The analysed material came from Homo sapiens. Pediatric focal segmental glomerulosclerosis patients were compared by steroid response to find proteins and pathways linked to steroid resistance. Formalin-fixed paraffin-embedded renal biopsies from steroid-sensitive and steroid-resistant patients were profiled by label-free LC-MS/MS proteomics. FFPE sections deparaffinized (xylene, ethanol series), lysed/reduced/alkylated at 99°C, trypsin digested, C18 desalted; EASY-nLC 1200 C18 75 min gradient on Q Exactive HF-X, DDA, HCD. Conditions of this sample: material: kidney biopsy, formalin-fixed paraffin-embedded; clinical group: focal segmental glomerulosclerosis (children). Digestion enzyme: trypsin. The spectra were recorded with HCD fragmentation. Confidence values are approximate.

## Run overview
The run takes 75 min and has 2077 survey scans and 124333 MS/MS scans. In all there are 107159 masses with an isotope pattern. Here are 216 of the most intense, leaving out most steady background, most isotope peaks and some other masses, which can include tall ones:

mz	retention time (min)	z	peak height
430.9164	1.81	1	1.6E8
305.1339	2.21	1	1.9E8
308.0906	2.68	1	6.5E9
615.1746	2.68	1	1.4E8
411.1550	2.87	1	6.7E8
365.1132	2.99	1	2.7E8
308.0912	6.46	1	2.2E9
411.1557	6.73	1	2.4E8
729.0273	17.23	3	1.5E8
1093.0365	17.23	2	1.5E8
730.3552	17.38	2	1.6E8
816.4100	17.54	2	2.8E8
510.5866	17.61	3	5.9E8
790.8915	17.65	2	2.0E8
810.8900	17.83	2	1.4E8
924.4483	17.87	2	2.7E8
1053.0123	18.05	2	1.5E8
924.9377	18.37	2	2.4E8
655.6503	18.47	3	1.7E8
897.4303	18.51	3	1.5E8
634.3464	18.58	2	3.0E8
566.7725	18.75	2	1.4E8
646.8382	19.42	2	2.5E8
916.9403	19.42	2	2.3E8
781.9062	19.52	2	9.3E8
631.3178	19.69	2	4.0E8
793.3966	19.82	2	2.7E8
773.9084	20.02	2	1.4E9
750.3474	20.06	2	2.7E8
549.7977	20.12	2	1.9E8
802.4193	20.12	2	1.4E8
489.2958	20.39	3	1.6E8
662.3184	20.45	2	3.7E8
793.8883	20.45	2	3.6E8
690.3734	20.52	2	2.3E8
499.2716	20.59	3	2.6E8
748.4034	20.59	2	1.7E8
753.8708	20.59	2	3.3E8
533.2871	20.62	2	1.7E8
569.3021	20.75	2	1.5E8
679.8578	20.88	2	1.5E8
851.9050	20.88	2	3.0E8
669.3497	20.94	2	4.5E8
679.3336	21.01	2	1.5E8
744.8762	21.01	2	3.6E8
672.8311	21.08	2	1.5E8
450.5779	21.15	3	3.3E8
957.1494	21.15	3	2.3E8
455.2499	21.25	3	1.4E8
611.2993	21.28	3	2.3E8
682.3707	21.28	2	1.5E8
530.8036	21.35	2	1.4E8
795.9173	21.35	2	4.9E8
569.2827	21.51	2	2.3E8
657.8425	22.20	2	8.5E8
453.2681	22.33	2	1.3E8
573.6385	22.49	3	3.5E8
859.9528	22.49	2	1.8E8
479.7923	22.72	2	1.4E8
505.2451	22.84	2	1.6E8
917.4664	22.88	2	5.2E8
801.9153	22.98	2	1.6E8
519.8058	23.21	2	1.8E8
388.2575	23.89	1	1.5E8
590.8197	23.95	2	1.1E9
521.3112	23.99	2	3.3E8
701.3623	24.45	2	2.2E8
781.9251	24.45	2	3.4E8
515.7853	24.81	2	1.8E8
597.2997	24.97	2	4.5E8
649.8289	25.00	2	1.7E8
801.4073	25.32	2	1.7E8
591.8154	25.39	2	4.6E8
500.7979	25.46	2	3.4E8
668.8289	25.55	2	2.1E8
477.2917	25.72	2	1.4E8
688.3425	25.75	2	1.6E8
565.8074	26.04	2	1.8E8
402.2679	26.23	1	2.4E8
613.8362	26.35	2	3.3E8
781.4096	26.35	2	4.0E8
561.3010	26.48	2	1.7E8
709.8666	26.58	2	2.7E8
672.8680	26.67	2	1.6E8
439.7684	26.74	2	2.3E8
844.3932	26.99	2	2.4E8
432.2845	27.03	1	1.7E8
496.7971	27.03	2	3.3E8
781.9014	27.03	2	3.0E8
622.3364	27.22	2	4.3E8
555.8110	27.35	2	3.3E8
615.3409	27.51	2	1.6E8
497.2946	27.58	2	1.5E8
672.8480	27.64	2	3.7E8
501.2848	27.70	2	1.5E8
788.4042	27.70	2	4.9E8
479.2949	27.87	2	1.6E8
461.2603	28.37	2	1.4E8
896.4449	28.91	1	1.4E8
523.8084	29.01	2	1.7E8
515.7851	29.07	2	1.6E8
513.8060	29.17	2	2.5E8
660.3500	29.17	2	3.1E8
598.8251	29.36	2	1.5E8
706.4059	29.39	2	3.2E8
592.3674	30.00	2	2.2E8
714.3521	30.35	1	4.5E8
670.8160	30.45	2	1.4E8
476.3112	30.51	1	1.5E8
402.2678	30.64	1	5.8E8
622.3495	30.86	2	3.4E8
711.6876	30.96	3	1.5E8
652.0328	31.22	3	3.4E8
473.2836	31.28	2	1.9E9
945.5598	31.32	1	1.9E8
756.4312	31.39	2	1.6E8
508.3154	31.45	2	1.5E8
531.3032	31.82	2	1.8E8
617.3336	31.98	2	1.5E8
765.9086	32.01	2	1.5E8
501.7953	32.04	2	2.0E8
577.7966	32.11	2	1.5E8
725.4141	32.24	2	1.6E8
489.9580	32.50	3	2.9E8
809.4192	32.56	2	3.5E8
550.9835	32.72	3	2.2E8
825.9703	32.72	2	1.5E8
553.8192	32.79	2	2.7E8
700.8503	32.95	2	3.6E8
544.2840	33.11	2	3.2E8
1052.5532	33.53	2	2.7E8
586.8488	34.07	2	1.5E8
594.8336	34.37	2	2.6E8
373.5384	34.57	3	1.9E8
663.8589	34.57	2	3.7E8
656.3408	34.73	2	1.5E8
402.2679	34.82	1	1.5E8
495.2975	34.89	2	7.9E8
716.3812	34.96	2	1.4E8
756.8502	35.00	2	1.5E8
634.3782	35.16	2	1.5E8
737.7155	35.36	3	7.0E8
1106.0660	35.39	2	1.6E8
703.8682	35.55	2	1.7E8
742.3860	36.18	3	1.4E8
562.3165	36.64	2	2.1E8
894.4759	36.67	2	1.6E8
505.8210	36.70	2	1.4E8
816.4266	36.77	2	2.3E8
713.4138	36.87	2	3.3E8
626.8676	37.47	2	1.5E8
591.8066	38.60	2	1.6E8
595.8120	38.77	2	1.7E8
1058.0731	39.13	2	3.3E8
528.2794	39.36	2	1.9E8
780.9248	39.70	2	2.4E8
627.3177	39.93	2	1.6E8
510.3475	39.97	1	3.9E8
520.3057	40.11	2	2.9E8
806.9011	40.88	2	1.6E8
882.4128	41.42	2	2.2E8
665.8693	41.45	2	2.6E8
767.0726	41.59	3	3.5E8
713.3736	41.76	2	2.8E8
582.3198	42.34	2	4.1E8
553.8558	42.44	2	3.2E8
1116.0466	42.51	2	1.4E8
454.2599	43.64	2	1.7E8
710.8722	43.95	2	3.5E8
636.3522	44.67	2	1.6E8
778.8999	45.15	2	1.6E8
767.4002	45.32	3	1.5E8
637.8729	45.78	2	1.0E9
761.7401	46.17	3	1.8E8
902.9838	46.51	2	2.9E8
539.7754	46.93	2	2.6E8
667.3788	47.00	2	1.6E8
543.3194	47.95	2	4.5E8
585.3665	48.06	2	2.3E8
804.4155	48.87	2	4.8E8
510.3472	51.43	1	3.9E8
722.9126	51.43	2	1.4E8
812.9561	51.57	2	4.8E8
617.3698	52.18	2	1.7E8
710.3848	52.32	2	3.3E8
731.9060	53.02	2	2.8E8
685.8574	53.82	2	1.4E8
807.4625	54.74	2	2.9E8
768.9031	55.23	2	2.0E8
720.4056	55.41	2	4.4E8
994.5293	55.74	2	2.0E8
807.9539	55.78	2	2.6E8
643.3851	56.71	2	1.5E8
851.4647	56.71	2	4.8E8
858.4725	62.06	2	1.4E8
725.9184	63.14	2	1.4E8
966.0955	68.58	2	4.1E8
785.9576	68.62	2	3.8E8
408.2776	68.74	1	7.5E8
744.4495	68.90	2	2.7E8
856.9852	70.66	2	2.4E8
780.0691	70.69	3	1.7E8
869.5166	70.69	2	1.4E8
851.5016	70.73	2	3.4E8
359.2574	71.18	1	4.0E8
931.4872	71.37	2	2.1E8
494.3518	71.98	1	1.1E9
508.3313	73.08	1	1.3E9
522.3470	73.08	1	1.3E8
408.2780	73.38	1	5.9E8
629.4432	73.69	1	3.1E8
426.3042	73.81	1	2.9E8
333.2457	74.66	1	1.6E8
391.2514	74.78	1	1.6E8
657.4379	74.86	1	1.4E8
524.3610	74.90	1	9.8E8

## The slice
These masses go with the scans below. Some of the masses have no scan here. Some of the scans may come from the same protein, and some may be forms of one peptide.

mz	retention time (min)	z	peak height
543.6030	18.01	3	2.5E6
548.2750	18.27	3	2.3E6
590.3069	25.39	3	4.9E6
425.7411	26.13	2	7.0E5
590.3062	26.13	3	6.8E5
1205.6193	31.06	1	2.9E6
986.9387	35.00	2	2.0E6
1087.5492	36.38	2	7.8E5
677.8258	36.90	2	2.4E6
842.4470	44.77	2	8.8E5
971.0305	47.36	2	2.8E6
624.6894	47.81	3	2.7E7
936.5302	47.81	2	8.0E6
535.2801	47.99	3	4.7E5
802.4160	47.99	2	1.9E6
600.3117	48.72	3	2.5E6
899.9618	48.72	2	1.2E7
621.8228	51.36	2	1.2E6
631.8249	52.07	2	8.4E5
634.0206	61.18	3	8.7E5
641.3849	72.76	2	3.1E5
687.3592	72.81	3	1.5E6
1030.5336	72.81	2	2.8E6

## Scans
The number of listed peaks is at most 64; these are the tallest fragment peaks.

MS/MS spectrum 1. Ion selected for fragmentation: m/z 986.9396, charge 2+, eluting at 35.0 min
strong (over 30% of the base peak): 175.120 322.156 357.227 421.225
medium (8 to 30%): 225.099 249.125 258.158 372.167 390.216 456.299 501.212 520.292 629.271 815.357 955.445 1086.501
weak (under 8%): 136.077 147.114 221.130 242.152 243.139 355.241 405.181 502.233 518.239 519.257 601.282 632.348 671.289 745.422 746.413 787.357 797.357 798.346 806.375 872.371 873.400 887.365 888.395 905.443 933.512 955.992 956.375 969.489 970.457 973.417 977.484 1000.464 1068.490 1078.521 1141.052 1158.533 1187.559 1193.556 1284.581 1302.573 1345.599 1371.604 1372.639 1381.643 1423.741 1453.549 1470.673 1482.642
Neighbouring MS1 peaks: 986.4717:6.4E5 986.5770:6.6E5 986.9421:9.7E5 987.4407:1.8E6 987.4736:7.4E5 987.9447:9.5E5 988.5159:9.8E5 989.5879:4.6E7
Top candidate: SHFEQWGTLTDC[+47.9847]VVM[+15.9949]R
Posterior probability: 0.90
Source protein: Heterogeneous nuclear ribonucleoprotein A1 (HNRNPA1, P09651) (or a close relative)
Fragment assignments: 175.120: y1, 225.099: b2, 258.158: y2-CH4SO, 322.156: y2, 357.227: y3-CH4SO, 372.167: b3, 405.181: FEQ internal, 421.225: y3, 456.299: y4-CH4SO, 501.212: b4, 520.292: y4, 629.271: b5, 671.289: y5, 787.357: a6, 815.357: b6, 872.371: b7, 887.365: y7, 973.417: b8, 1068.490: b9-H2O, 1086.501: b9, 1158.533: y10, 1187.559: b10, 1284.581: b11-H2O, 1302.573: b11

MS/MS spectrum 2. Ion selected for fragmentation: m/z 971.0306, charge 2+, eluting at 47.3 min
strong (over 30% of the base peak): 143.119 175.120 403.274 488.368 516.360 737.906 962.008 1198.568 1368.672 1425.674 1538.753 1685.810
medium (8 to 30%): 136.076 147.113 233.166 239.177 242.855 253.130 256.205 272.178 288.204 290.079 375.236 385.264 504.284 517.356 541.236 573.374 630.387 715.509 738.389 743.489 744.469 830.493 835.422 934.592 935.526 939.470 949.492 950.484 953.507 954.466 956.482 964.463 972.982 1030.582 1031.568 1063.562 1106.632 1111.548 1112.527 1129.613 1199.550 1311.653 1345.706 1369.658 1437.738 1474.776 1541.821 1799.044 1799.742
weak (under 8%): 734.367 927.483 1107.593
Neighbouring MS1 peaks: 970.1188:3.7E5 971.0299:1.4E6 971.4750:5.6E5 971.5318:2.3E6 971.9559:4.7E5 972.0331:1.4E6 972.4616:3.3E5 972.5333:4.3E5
Top candidate: no peptide assigned

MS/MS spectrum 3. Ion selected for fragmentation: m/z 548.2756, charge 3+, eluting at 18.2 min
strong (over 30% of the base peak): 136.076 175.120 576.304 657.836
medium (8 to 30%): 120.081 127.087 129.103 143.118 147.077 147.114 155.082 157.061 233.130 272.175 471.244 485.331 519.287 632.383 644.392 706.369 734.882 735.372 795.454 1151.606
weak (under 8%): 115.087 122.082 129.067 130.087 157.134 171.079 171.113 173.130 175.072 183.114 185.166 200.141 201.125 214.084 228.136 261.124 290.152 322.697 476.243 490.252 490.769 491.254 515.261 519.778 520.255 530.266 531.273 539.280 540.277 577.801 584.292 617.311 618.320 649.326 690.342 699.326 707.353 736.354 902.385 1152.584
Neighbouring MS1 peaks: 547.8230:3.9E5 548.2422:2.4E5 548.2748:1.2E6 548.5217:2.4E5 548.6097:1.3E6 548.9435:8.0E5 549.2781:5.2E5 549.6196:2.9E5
Top candidate: SSGPYGGGGQYFAK[+14.0157]PR
Posterior probability: 0.85
Also possible: anything else, probability 0.15
Source protein: Heterogeneous nuclear ribonucleoprotein A1 (HNRNPA1, P09651)
Fragment assignments: 120.081: Imm-F, 127.087: GP-CO internal, 136.076: Imm-Y, 147.077: a2, 155.082: GP internal, 157.061: b2-H2O, 175.072: b2, 175.120: y1, 214.084: b3-H2O, 233.130: PY-CO internal, 261.124: PY internal, 272.175: y2, 471.244: y13+++, 485.331: y4, 490.252: y14+++, 490.769: y8++, 519.287: y9++, 539.280: y10-NH3++, 576.304: y11++, 632.383: y5, 649.326: y12-NH3++, 657.836: y12++, 706.369: y13++, 734.882: y14++, 795.454: y6, 1151.606: y11

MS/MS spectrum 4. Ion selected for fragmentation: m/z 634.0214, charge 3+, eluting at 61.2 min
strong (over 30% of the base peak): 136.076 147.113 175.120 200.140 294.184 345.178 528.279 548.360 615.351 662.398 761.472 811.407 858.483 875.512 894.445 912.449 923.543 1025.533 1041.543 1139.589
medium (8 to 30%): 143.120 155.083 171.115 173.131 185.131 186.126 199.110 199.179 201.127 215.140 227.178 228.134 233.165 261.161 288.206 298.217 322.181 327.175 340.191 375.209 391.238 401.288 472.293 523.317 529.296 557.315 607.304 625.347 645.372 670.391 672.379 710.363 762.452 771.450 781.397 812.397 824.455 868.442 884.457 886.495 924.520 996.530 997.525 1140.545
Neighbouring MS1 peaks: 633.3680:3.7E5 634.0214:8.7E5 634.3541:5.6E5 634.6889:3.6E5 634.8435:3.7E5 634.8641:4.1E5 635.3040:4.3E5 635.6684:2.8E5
Top candidate: [+27.9949]-TELRPGETLNVNFLLR
Posterior probability: 0.75
Also possible: anything else, probability 0.25
Source protein: Complement C3 (C3, P01024), if the peptide is right
Fragment assignments: 155.083: PG internal, 175.120: y1, 200.140: LN-CO internal, 215.140: TL internal, 227.178: LL internal, 228.134: LN internal, 233.165: FL-CO internal, 261.161: FL internal, 288.206: y2, 401.288: y3, 528.279: b4, 548.360: y4, 645.372: y5-NH3, 662.398: y5, 761.472: y6, 811.407: b7, 858.483: y7-NH3, 875.512: y7, 884.457: a8, 894.445: b8-H2O, 912.449: b8, 1025.533: b9, 1139.589: b10

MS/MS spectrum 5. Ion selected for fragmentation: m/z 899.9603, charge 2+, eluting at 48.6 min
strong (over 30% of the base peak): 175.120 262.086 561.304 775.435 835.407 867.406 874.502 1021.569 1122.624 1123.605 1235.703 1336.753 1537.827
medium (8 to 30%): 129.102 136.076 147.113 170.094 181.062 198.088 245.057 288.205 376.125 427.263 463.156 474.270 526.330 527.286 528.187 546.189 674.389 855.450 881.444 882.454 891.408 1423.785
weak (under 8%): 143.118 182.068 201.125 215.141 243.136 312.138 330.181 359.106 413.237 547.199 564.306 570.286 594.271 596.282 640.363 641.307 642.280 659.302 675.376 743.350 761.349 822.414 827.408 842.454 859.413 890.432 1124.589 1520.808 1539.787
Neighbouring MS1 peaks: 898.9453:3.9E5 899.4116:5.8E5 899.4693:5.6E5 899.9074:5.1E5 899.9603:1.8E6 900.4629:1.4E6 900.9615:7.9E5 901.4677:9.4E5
Top candidate: NM[+15.9949]NSTLTFVTLSGELR
Posterior probability: 0.99
Source protein: Phenazine biosynthesis-like domain-containing protein (PBLD, P30039)
Fragment assignments: 175.120: y1, 198.088: b2-CH4SO, 201.125: VT internal, 215.141: TL internal, 243.136: EL internal, 245.057: b2-NH3, 262.086: b2, 288.205: y2, 359.106: b3-NH3, 376.125: b3, 474.270: y4, 561.304: y5, 674.389: y6, 775.435: y7, 874.502: y8, 1021.569: y9, 1122.624: y10, 1235.703: y11, 1336.753: y12, 1423.785: y13, 1520.808: y14-NH3, 1537.827: y14

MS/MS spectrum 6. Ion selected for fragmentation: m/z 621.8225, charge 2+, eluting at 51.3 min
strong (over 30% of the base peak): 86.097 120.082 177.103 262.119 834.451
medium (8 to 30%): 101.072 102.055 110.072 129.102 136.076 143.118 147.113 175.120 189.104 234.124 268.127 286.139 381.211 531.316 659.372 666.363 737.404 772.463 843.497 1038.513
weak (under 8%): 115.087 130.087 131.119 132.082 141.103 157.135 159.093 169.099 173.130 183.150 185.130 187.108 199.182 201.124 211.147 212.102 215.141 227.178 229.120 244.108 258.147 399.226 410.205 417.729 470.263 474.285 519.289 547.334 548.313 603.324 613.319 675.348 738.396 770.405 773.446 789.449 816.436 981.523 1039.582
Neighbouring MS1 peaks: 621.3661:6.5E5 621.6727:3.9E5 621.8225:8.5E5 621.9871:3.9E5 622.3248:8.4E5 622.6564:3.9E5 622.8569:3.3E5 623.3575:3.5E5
Top candidate: [+57.0215]-FGFPAFSGISR
Posterior probability: 0.65
Also possible: anything else, probability 0.35
Source protein: Biliverdin reductase A (BLVRA, P53004), if the peptide is right
Fragment assignments: 86.097: Imm-L/I, 120.082: Imm-F, 141.103: PA-CO internal, 169.099: PA internal, 173.130: IS-CO internal, 175.120: y1, 177.103: a1, 201.124: IS internal, 234.124: a2, 244.108: b2-H2O, 258.147: SGI internal, 262.119: b2, 417.729: y8++, 519.289: y5, 666.363: y6, 737.404: y7, 816.436: y8-H2O, 834.451: y8, 981.523: y9

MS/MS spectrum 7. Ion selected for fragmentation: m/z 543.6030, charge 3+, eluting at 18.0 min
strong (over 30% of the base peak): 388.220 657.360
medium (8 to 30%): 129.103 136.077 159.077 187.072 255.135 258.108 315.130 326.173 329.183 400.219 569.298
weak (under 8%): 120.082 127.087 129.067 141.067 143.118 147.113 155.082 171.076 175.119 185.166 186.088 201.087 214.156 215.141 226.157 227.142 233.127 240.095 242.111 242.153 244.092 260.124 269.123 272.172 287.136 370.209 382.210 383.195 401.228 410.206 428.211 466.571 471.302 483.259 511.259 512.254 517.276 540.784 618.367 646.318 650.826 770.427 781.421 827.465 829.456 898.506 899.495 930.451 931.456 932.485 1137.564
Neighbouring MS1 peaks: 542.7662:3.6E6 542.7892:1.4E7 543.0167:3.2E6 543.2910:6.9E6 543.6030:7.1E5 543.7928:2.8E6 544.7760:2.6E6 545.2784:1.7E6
Compared with scan 3, this peptide measures about 14.02 Da lighter. Shared peaks include that scan's y1 and y2. Shifted by that mass, divided by the ion's charge: that scan's y4 to 471.302, y5 to 618.367, y6 to 781.421, y11 to 1137.564, y11++ to 569.298.
Top candidate: SSGPYGGGGQYFAKPR
Posterior probability: 0.90
Source protein: Heterogeneous nuclear ribonucleoprotein A1 (HNRNPA1, P09651)
Fragment assignments: 120.082: Imm-F, 136.077: Imm-Y, 175.119: y1, 272.172: y2, 466.571: y13+++, 471.302: y4, 540.784: y10++, 569.298: y11++, 618.367: y5, 650.826: y12++, 781.421: y6, 1137.564: y11

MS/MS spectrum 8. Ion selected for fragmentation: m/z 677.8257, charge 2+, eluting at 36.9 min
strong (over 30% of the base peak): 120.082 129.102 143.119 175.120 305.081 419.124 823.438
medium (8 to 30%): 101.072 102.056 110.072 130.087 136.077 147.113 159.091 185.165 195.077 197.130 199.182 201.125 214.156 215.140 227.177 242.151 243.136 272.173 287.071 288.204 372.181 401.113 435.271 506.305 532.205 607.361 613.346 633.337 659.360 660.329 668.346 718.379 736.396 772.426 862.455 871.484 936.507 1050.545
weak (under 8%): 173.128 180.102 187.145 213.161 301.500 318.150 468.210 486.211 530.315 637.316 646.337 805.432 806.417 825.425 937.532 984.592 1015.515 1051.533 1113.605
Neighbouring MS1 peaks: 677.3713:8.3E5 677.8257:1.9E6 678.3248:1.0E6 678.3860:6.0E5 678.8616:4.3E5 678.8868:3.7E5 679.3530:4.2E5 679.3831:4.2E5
Top candidate: [+27.9949]-EM[+15.9949]NLSETAFIR
Posterior probability: 0.90
Source protein: Phenazine biosynthesis-like domain-containing protein (PBLD, P30039)
Fragment assignments: 102.056: Imm-E, 120.082: Imm-F, 173.128: LS-CO internal, 175.120: y1, 201.125: LS internal, 287.071: b2-H2O, 288.204: y2, 305.081: b2, 401.113: b3-H2O, 419.124: b3, 435.271: y3, 468.210: b4-CH4SO, 506.305: y4, 532.205: b4, 607.361: y5, 718.379: y6-H2O, 736.396: y6, 805.432: y7-H2O, 806.417: y7-NH3, 823.438: y7, 936.507: y8, 1050.545: y9

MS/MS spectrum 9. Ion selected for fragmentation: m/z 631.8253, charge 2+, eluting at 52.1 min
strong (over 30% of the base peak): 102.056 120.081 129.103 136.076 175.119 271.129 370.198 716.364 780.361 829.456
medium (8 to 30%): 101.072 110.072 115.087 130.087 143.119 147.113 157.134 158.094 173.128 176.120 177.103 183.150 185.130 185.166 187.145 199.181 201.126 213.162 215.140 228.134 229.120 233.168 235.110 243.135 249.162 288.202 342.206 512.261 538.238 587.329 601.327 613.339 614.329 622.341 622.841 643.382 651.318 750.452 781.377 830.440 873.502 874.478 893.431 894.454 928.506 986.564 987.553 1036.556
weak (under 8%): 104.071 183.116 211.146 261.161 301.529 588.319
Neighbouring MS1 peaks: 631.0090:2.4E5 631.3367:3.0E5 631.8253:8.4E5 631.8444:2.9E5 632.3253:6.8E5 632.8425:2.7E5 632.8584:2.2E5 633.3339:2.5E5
Top candidate: [+27.9949]-IEVIEIM[+15.9949]TDR
Posterior probability: 0.85
Also possible: anything else, probability 0.15
Source protein: Heterogeneous nuclear ribonucleoprotein A1 (HNRNPA1, P09651) (or a close relative)
Fragment assignments: 102.056: Imm-E, 158.094: y1-NH3, 175.119: y1, 243.135: a2, 271.129: b2, 342.206: a3, 370.198: b3, 538.238: y4, 651.318: y5, 716.364: y6-CH4SO, 780.361: y6, 893.431: y7, 928.506: y8-CH4SO

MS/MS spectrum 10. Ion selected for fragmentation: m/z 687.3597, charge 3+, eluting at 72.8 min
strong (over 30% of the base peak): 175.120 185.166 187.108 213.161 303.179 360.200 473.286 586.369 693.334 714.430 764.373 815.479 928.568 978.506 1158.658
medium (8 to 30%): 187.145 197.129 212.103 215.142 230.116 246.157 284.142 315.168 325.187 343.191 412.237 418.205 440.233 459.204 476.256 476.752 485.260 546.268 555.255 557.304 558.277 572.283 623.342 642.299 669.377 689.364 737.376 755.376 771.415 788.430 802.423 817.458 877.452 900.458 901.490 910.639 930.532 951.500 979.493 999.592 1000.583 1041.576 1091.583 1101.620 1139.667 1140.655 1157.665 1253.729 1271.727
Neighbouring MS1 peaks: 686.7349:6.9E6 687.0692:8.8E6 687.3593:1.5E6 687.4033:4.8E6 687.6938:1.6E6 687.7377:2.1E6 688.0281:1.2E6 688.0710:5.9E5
Top candidate: DVPWGVDSLITLAFQDQR
Posterior probability: 0.99
Source protein: Fascin (FSCN1, Q16658)
Fragment assignments: 175.120: y1, 187.108: a2, 303.179: y2, 418.205: y3, 440.233: VPWG internal, 546.268: y4, 555.255: b5, 693.334: y5, 764.373: y6, 877.452: y7, 978.506: y8, 1091.583: y9
Probably mixed in: VLVGGGTGFIGTALTQLLNAR, 3+, precursor 686.73. Ions: 213.161: b2, 246.157: y2, 360.200: y3, 473.286: y4, 586.369: y5, 714.430: y6, 788.430: b9, 815.479: y7, 999.592: y9, 1157.665: y11

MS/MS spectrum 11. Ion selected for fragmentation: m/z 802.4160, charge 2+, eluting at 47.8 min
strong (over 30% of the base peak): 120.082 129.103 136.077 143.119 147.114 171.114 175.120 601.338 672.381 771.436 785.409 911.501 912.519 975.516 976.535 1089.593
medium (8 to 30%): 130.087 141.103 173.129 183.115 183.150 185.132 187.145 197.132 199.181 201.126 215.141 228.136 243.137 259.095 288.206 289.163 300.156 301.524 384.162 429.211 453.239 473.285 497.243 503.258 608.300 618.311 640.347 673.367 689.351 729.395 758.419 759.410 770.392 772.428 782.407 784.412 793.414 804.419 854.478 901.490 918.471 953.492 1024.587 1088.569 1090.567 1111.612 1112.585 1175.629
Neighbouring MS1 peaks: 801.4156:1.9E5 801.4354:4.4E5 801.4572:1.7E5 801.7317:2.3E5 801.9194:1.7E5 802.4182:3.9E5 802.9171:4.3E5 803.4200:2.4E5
Top candidate: GLEESLGM[+15.9949]VAQALNR
Posterior probability: 0.99
Source protein: Esterase OVCA2 (OVCA2, Q8WZ82)
Fragment assignments: 143.119: a2, 171.114: b2, 175.120: y1, 289.163: y2, 300.156: b3, 473.285: y4, 601.338: y5, 672.381: y6, 771.436: y7, 793.414: precursor-H2O++, 918.471: y8, 975.516: y9, 1024.587: y10-CH4SO, 1088.569: y10, 1175.629: y11

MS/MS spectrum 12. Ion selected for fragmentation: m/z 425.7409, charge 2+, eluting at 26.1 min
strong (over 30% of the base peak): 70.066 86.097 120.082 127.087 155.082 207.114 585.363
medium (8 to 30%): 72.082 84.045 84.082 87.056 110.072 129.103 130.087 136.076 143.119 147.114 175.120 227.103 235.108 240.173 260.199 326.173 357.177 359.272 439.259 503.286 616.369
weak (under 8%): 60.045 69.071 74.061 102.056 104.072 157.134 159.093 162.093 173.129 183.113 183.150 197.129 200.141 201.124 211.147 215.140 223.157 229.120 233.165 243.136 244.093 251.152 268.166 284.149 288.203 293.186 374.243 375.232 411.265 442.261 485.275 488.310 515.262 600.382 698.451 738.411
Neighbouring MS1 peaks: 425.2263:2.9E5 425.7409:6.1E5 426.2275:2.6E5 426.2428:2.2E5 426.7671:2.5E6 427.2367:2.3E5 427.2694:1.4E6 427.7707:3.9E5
Top candidate: SFLENLK
Posterior probability: 0.98
Source protein: Phenazine biosynthesis-like domain-containing protein (PBLD, P30039)
Fragment assignments: 60.045: a1, 84.045: Imm-E-H2O, 84.082: Imm-K-NH3, 86.097: Imm-L/I, 87.056: Imm-N, 102.056: Imm-E, 120.082: Imm-F, 129.103: y1-H2O, 130.087: y1-NH3, 147.114: y1, 207.114: a2, 235.108: b2, 260.199: y2, 357.177: LEN internal, 374.243: y3, 485.275: y4-H2O, 503.286: y4, 616.369: y5

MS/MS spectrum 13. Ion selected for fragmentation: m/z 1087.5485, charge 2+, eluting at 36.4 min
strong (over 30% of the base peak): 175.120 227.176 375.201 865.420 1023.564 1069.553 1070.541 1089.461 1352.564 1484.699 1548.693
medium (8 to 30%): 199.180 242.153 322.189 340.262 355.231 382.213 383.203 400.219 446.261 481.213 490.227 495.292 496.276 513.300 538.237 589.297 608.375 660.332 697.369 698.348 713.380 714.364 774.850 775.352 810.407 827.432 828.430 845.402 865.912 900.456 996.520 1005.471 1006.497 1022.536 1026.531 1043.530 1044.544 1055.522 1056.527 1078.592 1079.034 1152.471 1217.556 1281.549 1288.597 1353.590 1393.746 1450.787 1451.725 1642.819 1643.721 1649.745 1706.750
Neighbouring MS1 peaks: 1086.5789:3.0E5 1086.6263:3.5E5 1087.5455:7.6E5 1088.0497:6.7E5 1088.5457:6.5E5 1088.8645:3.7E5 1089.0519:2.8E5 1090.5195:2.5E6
Top candidate: ILLQGTPVAQ[+0.9840]M[+15.9949]TEDAVDAER
Posterior probability: 0.99
Source protein: Complement C3 (C3, P01024)
Fragment assignments: 175.120: y1, 199.180: a2, 227.176: b2, 340.262: b3, 375.201: y3, 400.219: LQGT internal, 490.227: y4, 589.297: y5, 608.375: b6-H2O, 660.332: y6, 774.850: y14++, 775.352: y7, 1079.034: precursor-NH3++, 1152.471: y10, 1281.549: y11, 1352.564: y12, 1484.699: y14-CH4SO, 1548.693: y14, 1649.745: y15, 1706.750: y16

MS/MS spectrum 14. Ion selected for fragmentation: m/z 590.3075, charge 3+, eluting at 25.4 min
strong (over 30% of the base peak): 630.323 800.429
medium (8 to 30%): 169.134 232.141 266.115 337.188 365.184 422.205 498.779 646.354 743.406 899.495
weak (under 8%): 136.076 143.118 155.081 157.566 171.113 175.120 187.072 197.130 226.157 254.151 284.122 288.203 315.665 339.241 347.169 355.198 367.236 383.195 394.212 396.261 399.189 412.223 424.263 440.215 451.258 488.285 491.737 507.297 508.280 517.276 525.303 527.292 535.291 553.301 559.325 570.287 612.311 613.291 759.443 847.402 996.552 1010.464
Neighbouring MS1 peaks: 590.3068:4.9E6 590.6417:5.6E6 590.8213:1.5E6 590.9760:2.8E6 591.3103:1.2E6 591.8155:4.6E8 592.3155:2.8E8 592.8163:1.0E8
Top candidate: unassigned

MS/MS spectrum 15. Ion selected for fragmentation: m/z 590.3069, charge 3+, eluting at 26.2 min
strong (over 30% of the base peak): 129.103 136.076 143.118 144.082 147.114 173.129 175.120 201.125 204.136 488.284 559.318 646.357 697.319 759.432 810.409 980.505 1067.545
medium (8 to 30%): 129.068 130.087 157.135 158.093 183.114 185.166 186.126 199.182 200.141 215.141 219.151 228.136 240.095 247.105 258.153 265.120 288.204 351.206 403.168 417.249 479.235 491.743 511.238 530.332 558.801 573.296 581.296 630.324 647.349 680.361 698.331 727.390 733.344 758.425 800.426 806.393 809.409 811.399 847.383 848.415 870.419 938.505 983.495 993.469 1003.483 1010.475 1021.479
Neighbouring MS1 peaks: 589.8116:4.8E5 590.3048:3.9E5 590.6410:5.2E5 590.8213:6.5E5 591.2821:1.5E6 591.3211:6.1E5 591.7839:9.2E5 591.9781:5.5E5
Top candidate: VFDK[+14.0157]DGNGYISAAELR
Posterior probability: 0.55
Also possible: VFD[+14.0157]KDGNGYISAAELR, probability 0.15; VFDKD[+14.0157]GNGYISAAELR, probability 0.15; anything else, probability 0.15
The site of the modification is ambiguous.
Source protein: Calmodulin-1 (CALM1, P0DP23)
Fragment assignments (top candidate): 136.076: Imm-Y, 158.093: y1-NH3, 175.120: y1, 219.151: a2, 288.204: y2, 417.249: y3, 488.284: y4, 559.318: y5, 646.357: y6, 759.432: y7, 847.383: b8, 1010.475: b9

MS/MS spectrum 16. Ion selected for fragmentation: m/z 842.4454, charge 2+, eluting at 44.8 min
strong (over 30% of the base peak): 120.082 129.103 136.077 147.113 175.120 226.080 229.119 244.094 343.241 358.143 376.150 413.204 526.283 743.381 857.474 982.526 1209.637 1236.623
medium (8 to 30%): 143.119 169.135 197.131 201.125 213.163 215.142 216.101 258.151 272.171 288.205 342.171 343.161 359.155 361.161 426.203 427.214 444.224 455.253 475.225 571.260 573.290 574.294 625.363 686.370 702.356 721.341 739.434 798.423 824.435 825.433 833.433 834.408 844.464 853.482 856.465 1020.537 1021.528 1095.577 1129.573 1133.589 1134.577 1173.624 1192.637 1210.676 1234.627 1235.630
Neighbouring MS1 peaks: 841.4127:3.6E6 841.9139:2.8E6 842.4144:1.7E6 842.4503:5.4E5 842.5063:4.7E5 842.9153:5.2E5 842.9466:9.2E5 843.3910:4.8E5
Top candidate: [+27.9949]-TVM[+15.9949]VNIENPEGIPVK
Posterior probability: 0.80
Also possible: T[+27.9949]VM[+15.9949]VNIENPEGIPVK, probability 0.05; anything else, probability 0.15
The site of the modification is ambiguous.
Source protein: Complement C3 (C3, P01024)
Fragment assignments (top candidate): 129.103: y1-H2O, 147.113: y1, 201.125: a2, 229.119: b2, 343.241: y3, 358.143: b3-H2O, 376.150: b3, 475.225: b4, 571.260: b5-H2O, 625.363: y6-NH3, 702.356: b6, 739.434: y7, 833.433: precursor-H2O++, 853.482: y8, 982.526: y9, 1192.637: y11-NH3, 1209.637: y11

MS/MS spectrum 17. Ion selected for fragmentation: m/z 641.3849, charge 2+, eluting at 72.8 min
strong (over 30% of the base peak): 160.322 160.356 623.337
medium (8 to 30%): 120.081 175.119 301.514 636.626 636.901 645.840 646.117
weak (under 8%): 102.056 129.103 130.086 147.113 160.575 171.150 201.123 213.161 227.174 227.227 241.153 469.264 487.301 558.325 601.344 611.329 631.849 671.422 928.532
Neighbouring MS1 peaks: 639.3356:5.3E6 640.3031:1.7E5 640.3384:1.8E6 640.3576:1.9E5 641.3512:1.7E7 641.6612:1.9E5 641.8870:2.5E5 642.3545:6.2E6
Top candidate: [+27.9949]-LVLDAALALQAR
Posterior probability: 0.40
Also possible: anything else, probability 0.60
Source protein: Alpha-1,3/1,6-mannosyltransferase ALG2 (ALG2, Q9H553), if the peptide is right
Fragment assignments: 175.119: y1, 213.161: a2, 241.153: b2, 469.264: b4, 487.301: y4, 558.325: y5, 611.329: b6, 671.422: y6, 928.532: y9

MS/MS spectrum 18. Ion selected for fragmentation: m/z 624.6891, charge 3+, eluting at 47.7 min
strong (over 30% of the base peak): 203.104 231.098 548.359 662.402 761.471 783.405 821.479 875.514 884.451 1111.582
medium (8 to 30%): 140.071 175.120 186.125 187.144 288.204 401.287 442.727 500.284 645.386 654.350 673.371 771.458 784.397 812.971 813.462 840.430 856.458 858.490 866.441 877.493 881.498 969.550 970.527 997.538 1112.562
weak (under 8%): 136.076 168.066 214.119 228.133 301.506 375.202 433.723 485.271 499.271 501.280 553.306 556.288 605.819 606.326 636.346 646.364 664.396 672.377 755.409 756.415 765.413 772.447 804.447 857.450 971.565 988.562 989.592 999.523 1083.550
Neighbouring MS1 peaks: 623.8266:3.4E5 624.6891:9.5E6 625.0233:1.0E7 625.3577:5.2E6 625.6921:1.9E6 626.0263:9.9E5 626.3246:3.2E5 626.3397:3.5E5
Top candidate: TELRPGETLNVNFLLR
Posterior probability: 0.99
Source protein: Complement C3 (C3, P01024)
Fragment assignments: 175.120: y1, 186.125: NV-CO internal, 203.104: a2, 214.119: NV internal, 228.133: LN internal, 231.098: b2, 288.204: y2, 375.202: NFL internal, 401.287: y3, 433.723: b8-H2O++, 442.727: b8++, 499.271: b9++, 500.284: b4, 548.359: y4, 556.288: b10++, 636.346: b6-H2O, 662.402: y5, 755.409: a7, 756.415: y13-NH3++, 761.471: y6, 783.405: b7, 812.971: y14-NH3++, 821.479: y14++, 856.458: a8, 858.490: y7-NH3, 866.441: b8-H2O, 875.514: y7, 877.493: y15-NH3++, 884.451: b8, 971.565: y8-NH3, 997.538: b9, 1111.582: b10

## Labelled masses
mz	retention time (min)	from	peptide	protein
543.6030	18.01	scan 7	SSGPYGGGGQYFAKPR	HNRNPA1
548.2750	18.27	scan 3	SSGPYGGGGQYFAK[+14.0157]PR	HNRNPA1
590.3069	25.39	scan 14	unassigned	-
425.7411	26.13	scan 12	SFLENLK	PBLD
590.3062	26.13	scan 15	VFDK[+14.0157]DGNGYISAAELR (site uncertain)	CALM1
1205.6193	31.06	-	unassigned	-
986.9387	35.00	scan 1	SHFEQWGTLTDC[+47.9847]VVM[+15.9949]R	HNRNPA1 (or a close relative)
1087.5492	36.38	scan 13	ILLQGTPVAQ[+0.9840]M[+15.9949]TEDAVDAER	C3
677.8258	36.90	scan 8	[+27.9949]-EM[+15.9949]NLSETAFIR	PBLD
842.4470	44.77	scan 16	[+27.9949]-TVM[+15.9949]VNIENPEGIPVK (site uncertain)	C3
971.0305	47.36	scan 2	unassigned	-
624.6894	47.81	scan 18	TELRPGETLNVNFLLR	C3
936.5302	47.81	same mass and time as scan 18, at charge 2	TELRPGETLNVNFLLR	C3
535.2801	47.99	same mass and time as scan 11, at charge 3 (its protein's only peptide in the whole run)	GLEESLGM[+15.9949]VAQALNR	OVCA2 (rests on one peptide)
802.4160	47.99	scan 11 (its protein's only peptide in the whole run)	GLEESLGM[+15.9949]VAQALNR	OVCA2 (rests on one peptide)
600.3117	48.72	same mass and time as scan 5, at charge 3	NM[+15.9949]NSTLTFVTLSGELR	PBLD
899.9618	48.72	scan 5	NM[+15.9949]NSTLTFVTLSGELR	PBLD
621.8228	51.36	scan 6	[+57.0215]-FGFPAFSGISR (uncertain)	BLVRA, if the peptide is right
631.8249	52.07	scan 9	[+27.9949]-IEVIEIM[+15.9949]TDR	HNRNPA1 (or a close relative)
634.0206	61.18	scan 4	[+27.9949]-TELRPGETLNVNFLLR (uncertain)	C3, if the peptide is right
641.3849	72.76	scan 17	[+27.9949]-LVLDAALALQAR (only a guess)	ALG2, if the peptide is right
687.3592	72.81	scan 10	DVPWGVDSLITLAFQDQR	FSCN1
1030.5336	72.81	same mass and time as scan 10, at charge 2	DVPWGVDSLITLAFQDQR	FSCN1

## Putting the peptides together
- Scans 1, 3, 7 and 9: 3 peptides of Heterogeneous nuclear ribonucleoprotein A1 (HNRNPA1, P09651). These scans cover residues 32-47, 131-140 and 337-352 of its 372 residues. 2 of the peptides could also come from a close relative.
- Scans 5, 8 and 12: 3 peptides of Phenazine biosynthesis-like domain-containing protein (PBLD, P30039). These scans cover residues 41-51, 96-111 and 172-178 of its 288 residues.
- Scans 13, 16 and 18: 3 peptides of Complement C3 (C3, P01024). These scans cover residues 162-176, 463-478 and 980-999 of its 1663 residues. Scan 4 may belong here too.